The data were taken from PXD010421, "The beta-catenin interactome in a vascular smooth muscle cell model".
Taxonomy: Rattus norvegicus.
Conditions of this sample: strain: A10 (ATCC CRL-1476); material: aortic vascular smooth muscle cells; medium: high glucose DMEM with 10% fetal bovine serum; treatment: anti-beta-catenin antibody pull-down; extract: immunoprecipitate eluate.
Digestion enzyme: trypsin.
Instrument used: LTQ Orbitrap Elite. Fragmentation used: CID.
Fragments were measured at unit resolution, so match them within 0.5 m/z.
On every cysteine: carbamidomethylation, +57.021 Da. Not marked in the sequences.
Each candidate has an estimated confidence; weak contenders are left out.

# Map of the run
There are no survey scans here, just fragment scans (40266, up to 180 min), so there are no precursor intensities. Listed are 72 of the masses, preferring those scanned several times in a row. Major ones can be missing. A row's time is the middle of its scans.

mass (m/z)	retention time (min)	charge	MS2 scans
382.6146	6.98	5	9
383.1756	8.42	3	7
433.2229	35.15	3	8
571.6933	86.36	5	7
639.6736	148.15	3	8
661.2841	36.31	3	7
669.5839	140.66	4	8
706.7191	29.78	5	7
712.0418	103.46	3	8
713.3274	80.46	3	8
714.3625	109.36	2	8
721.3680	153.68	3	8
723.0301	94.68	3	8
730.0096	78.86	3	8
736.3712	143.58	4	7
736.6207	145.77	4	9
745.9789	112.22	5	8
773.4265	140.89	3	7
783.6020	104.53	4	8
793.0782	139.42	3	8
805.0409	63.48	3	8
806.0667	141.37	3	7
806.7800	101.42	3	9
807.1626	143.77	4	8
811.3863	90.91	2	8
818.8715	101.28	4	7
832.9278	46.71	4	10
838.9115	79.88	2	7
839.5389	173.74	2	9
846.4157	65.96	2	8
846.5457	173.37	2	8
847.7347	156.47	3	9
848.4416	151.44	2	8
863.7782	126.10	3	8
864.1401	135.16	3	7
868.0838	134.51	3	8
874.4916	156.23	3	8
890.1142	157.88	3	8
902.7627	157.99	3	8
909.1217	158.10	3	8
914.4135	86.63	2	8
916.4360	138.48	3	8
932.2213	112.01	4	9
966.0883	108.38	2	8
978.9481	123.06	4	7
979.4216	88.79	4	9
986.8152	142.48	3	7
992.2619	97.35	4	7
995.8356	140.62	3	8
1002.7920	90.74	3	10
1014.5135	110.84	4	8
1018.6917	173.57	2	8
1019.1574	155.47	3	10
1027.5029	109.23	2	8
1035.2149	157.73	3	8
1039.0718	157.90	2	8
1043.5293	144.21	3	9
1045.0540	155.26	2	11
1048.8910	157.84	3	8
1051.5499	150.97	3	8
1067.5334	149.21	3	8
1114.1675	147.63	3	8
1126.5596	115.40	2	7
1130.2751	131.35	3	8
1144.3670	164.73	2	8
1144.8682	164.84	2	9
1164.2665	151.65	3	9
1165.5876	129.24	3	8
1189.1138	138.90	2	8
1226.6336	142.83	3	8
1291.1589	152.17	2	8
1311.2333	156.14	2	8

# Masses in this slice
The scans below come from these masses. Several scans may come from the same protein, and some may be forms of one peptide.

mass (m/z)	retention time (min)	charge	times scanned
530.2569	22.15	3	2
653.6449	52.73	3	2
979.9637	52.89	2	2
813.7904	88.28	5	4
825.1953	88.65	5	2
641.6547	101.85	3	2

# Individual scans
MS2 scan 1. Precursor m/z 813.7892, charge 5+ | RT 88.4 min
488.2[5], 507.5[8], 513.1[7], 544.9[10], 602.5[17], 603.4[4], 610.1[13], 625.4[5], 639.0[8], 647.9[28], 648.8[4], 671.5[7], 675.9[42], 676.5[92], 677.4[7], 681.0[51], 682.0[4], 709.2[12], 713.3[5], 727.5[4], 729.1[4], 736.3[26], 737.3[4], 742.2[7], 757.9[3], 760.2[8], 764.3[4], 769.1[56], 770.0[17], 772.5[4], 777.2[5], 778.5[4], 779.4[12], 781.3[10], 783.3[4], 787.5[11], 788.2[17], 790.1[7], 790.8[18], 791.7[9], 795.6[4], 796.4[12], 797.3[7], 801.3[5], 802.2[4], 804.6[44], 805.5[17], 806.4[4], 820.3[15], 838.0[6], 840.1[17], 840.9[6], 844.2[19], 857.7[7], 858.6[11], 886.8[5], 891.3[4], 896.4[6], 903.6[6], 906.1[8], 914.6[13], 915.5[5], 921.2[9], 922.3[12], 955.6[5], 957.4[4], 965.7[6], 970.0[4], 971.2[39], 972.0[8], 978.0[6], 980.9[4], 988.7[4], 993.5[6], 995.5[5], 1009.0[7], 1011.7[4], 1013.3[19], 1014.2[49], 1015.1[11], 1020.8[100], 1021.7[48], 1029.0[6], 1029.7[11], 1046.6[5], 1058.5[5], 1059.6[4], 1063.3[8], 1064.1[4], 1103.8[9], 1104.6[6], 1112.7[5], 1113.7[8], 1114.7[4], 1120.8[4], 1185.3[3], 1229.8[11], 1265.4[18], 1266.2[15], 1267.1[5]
Rank 1: SADLHEDNVTEQTHHIIVPSYAAWFDYNSVHAIER (secure)
Source protein: SWI/SNF related, matrix associated, actin dependent regulator of chromatin, subfamily c, member 2 (Smarcc2, D4A510)
Fragment assignments:
488.2 → y4
544.9 → y9(2+)
602.5 → y10(2+)
625.4 → y5
647.9 → b17(3+)
675.9 → y11(2+)
681.0 → b18(3+)
709.2 → y18(3+)
769.1 → y12(2+)
804.6 → y13(2+)
820.3 → b22(3+)
840.1 → y14(2+)
914.6 → b16(2+)
971.2 → b17(2+)
1013.3 → y17(2+)
1020.8 → b18(2+)
1103.8 → b20-H2O(2+)
1229.8 → b22(2+)
1265.4 → b23(2+)

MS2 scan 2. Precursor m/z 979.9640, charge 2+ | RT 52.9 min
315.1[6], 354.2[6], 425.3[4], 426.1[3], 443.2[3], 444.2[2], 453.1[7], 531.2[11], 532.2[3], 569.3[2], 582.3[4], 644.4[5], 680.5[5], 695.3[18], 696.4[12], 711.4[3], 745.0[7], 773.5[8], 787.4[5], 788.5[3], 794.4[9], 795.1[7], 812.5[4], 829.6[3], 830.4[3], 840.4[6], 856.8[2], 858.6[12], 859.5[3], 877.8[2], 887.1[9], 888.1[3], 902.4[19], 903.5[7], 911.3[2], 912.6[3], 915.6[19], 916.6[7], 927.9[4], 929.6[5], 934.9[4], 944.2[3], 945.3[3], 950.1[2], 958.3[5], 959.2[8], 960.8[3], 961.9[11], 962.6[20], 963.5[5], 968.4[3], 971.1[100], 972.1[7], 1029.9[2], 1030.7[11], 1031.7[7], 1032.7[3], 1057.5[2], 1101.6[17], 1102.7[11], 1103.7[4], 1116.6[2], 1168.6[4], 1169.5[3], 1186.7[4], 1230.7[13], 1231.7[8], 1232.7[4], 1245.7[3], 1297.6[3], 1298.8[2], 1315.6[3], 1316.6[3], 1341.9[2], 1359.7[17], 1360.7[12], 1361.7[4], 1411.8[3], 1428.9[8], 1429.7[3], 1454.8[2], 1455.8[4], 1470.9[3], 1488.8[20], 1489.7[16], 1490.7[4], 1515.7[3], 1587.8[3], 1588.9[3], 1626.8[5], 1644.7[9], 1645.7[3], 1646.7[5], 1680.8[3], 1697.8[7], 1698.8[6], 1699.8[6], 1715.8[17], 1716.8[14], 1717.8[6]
Rank 1: EGGGAVEEEAKEEISEAPK (secure)
Source protein: SWI/SNF related, matrix associated, actin dependent regulator of chromatin, subfamily c, member 2 (Smarcc2, D4A510)
Fragment assignments:
315.1 → y3
354.2 → b5-H2O
443.2 → a6
453.1 → b6-H2O
531.2 → y5
532.2 → y5+i
582.3 → b7-H2O
644.4 → y6
711.4 → b8-H2O
773.5 → y7
794.4 → y14(2+)
840.4 → b9-H2O
887.1 → y17(2+)
902.4 → y8
903.5 → y8+i
911.3 → b10-H2O
915.6 → y18(2+)
971.1 → precursor-H2O(2+)
1030.7 → y9
1031.7 → y9+i
1057.5 → b11
1101.6 → y10
1102.7 → y10+i
1168.6 → b12-H2O
1186.7 → b12
1230.7 → y11
1231.7 → y11+i
1297.6 → b13-H2O
1315.6 → b13
1316.6 → b13+i
1359.7 → y12
1360.7 → y12+i
1411.8 → b14-NH3
1428.9 → b14
1429.7 → b14+i
1488.8 → y13
1489.7 → y13+i
1515.7 → b15
1587.8 → y14
1588.9 → y14+i
1626.8 → b16-H2O
1644.7 → b16
1645.7 → b16+i
1715.8 → b17 or y16

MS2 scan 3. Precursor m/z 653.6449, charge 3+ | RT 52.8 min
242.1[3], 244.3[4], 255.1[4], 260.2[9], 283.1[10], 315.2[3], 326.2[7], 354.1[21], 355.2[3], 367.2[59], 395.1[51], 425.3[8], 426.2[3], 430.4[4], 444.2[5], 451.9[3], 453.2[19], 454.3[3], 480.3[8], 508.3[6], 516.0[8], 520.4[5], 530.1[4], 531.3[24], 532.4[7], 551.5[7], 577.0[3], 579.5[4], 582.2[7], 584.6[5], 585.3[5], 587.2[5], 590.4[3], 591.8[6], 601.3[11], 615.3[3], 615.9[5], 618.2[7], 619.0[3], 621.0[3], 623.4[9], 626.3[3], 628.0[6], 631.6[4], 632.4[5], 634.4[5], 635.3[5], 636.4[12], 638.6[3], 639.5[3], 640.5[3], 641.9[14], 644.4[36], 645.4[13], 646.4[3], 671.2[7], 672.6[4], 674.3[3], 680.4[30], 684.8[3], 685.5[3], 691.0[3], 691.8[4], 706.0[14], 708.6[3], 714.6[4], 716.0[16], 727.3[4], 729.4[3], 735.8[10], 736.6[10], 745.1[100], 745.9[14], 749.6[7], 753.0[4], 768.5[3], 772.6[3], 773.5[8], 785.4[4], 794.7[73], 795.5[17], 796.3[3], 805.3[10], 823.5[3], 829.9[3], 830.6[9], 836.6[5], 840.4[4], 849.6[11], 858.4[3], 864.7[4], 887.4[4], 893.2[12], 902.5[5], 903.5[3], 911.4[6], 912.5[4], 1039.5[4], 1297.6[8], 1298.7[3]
Same neutral mass as scan 2, in a different charge state and at about the same time. Shared peaks include scan 2's y3, y5, y6, y7, y8 and y14(2+).
Rank 1: EGGGAVEEEAKEEISEAPK (secure)
Source protein: SWI/SNF related, matrix associated, actin dependent regulator of chromatin, subfamily c, member 2 (Smarcc2, D4A510)
Fragment assignments:
283.1 → b4-H2O
315.2 → y3
354.1 → b5-H2O
355.2 → b5-H2O+i
444.2 → y4
453.2 → b6-H2O
454.3 → b6-H2O+i
531.3 → y5
532.4 → y5+i
582.2 → b7-H2O
615.9 → y11(2+)
644.4 → y6
645.4 → y6+i
680.4 → y12(2+)
706.0 → b14-H2O(2+)
729.4 → b8
735.8 → y13-H2O(2+)
745.1 → y13(2+)
773.5 → y7
794.7 → y14(2+)
829.9 → y15(2+)
849.6 → b17-H2O(2+) or y16-H2O(2+)
902.5 → y8
903.5 → y8+i
1297.6 → b13-H2O
1298.7 → b13-H2O+i

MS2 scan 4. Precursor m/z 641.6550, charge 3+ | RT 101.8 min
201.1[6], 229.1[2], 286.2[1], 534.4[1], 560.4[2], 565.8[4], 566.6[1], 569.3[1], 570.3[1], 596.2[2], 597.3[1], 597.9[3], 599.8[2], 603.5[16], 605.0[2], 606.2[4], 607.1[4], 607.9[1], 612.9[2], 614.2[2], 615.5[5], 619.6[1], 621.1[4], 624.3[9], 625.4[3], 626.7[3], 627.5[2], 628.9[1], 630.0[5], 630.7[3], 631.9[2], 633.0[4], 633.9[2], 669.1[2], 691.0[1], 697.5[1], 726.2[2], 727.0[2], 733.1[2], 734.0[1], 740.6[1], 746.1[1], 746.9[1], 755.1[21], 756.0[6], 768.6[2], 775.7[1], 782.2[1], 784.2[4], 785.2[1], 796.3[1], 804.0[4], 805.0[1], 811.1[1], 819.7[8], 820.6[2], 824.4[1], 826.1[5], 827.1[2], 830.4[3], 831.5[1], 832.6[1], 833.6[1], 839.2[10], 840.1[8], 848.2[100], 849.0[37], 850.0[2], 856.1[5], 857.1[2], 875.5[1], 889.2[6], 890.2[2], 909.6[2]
Rank 1: unidentified

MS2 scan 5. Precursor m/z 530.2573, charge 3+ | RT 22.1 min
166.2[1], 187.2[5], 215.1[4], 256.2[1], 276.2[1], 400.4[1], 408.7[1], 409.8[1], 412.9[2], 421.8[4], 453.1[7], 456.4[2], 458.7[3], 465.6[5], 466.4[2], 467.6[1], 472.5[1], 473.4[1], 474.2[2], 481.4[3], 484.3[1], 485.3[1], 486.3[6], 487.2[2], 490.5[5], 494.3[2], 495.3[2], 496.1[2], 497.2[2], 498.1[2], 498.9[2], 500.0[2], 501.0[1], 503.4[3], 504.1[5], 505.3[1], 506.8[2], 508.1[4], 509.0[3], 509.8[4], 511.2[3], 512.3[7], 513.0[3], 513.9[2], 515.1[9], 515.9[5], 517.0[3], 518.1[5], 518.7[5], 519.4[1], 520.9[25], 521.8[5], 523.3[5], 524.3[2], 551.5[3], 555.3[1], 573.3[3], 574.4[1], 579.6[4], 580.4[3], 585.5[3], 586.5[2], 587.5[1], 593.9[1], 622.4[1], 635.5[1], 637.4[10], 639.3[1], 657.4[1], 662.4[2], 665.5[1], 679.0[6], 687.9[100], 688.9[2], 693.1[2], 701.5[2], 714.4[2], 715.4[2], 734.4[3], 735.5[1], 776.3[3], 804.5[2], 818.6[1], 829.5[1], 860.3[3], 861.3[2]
Rank 1: TLTDEVNSPDADRR (secure)
Source protein: SWI/SNF related, matrix associated, actin dependent regulator of chromatin, subfamily c, member 2 (Smarcc2, D4A510)
Fragment assignments:
187.2 → a2
215.1 → b2
515.1 → y9(2+)
637.4 → y11(2+)
687.9 → y12(2+)
860.3 → b8
861.3 → b8+i

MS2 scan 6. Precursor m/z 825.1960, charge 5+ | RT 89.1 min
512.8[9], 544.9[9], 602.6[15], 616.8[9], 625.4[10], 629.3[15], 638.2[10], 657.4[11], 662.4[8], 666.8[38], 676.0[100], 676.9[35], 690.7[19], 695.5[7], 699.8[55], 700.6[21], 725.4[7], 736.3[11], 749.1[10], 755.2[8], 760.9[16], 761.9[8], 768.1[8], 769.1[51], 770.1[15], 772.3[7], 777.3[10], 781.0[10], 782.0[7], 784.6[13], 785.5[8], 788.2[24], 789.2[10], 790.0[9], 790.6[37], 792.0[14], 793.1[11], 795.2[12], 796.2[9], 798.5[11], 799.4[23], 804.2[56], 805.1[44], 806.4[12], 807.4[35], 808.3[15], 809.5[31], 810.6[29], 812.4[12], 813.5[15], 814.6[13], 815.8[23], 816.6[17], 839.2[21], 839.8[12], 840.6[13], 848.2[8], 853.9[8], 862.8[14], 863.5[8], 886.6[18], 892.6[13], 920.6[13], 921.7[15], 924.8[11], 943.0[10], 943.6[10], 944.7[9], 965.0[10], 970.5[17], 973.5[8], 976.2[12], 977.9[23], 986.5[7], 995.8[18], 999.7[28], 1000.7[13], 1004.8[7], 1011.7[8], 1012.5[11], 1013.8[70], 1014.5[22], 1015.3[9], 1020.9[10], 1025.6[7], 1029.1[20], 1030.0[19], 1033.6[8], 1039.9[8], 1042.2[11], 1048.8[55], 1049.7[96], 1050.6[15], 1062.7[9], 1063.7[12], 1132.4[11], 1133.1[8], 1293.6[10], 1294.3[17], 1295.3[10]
Rank 1: no confident match

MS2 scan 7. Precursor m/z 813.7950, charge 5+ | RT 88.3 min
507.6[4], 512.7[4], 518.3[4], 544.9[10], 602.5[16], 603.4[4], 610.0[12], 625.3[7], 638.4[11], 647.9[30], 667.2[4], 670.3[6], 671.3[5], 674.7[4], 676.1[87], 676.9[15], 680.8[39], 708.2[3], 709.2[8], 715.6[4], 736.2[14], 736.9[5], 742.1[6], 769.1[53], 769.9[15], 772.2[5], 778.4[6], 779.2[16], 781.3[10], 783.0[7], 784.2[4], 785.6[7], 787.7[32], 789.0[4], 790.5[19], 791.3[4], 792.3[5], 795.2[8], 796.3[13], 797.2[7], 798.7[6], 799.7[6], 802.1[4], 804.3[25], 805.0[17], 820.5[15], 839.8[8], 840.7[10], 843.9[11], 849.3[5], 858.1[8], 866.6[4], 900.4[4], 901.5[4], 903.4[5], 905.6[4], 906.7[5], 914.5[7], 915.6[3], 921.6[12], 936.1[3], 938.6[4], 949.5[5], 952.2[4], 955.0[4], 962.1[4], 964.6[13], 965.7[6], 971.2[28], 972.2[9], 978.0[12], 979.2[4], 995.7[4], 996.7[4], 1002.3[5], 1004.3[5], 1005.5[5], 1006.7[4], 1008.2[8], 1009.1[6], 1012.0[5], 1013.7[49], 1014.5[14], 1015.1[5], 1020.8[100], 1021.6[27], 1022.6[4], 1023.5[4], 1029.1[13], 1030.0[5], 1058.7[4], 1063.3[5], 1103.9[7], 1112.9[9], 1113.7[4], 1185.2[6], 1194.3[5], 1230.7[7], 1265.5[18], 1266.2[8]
The same precursor as scan 1 and at about the same time. The peaks in common include scan 1's b17(3+), b18(2+), b18(3+), b23(2+), y9(2+), y10(2+), y12(2+) and y17(2+).
Rank 1: SADLHEDNVTEQTHHIIVPSYAAWFDYNSVHAIER (probable)
Source protein: SWI/SNF related, matrix associated, actin dependent regulator of chromatin, subfamily c, member 2 (Smarcc2, D4A510)
Fragment assignments:
544.9 → y9(2+)
602.5 → y10(2+)
647.9 → b17(3+)
676.1 → y11(2+) or y17(3+)
680.8 → b18(3+)
769.1 → y12(2+)
843.9 → b23(3+)
921.6 → y15(2+)
971.2 → b17(2+)
1013.7 → y17(2+)
1020.8 → b18(2+)
1029.1 → y26(3+)
1112.9 → b20(2+)
1265.5 → b23(2+)

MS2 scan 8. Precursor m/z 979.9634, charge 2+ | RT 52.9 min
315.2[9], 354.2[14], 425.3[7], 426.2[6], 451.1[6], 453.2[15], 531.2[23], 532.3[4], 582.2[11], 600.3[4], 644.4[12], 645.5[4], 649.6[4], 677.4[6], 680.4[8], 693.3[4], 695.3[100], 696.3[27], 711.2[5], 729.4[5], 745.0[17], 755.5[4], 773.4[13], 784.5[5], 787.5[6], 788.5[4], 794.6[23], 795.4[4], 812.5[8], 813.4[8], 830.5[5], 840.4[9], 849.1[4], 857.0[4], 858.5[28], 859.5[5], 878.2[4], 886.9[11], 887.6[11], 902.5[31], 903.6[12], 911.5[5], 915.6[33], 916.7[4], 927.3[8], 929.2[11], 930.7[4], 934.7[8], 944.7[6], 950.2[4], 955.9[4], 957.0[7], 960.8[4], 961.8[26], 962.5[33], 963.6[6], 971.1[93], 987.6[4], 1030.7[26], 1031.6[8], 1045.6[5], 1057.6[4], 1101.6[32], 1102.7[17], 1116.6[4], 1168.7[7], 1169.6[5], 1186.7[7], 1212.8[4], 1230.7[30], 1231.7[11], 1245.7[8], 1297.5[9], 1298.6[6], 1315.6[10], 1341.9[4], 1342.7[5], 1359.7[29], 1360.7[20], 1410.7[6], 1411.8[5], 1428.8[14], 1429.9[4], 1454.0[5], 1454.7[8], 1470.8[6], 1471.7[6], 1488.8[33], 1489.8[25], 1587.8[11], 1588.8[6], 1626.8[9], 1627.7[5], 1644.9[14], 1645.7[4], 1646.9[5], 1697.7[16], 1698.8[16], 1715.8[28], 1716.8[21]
The same neutral mass as scan 3, in a different charge state and at about the same time. Recurring here: that scan's y3, y5, y6, y7, y8, y12(2+), y13(2+) and y14(2+).
Rank 1: EGGGAVEEEAKEEISEAPK (secure)
Source protein: SWI/SNF related, matrix associated, actin dependent regulator of chromatin, subfamily c, member 2 (Smarcc2, D4A510)
Fragment assignments:
315.2 → y3
354.2 → b5-H2O
453.2 → b6-H2O
531.2 → y5
532.3 → y5+i
582.2 → b7-H2O
600.3 → b7
644.4 → y6
645.5 → y6+i
680.4 → y12(2+)
711.2 → b8-H2O
729.4 → b8
745.0 → y13(2+)
755.5 → y7-H2O
773.4 → y7
794.6 → y14(2+)
840.4 → b9-H2O
886.9 → y17(2+)
902.5 → y8
903.6 → y8+i
911.5 → b10-H2O
915.6 → y18(2+)
929.2 → b10
971.1 → precursor-H2O(2+)
1030.7 → y9
1031.6 → y9+i
1057.6 → b11
1101.6 → y10
1102.7 → y10+i
1168.7 → b12-H2O
1186.7 → b12
1212.8 → y11-H2O
1230.7 → y11
1231.7 → y11+i
1297.5 → b13-H2O
1315.6 → b13
1341.9 → y12-H2O
1342.7 → y12-NH3
1359.7 → y12
1360.7 → y12+i
1410.7 → b14-H2O
1428.8 → b14
1429.9 → b14+i
1470.8 → y13-H2O
1488.8 → y13
1489.8 → y13+i
1587.8 → y14
1588.8 → y14+i
1626.8 → b16-H2O
1644.9 → b16
1645.7 → b16+i
1697.7 → b17-H2O or y16-H2O
1715.8 → y16 or b17

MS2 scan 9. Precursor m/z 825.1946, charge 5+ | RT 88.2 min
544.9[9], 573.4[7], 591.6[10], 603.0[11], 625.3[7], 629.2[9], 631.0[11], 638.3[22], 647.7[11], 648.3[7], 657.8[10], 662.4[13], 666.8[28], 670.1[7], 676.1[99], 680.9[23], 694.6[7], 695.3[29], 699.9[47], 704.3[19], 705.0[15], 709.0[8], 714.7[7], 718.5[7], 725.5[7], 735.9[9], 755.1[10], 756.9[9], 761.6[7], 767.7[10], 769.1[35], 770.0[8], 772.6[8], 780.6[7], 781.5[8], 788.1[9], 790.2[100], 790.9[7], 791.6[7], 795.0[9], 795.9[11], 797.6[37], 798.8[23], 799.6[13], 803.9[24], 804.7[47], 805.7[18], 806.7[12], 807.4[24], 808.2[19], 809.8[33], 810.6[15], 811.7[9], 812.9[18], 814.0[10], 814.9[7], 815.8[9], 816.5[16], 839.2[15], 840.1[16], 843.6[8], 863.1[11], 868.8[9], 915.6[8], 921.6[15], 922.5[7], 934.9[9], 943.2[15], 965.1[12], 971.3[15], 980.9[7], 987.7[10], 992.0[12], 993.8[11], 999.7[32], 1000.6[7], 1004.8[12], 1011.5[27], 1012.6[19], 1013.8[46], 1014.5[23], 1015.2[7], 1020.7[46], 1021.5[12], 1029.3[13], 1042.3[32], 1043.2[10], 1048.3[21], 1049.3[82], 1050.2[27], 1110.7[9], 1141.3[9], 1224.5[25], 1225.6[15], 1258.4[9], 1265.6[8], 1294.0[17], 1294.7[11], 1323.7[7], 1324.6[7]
Rank 1: unassigned

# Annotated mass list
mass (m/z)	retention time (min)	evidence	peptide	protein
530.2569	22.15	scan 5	TLTDEVNSPDADRR	Smarcc2
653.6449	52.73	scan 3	EGGGAVEEEAKEEISEAPK	Smarcc2
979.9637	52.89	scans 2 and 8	EGGGAVEEEAKEEISEAPK	Smarcc2
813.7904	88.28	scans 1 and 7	SADLHEDNVTEQTHHIIVPSYAAWFDYNSVHAIER	Smarcc2
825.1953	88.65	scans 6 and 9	not assigned	-
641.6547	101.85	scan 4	not assigned	-

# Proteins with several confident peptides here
- Scans 1, 2, 3, 5, 7 and 8: 3 peptides of SWI/SNF related, matrix associated, actin dependent regulator of chromatin, subfamily c, member 2 (Smarcc2, D4A510). These scans cover residues 276-289, 409-443 and 808-826 of its 1247 residues.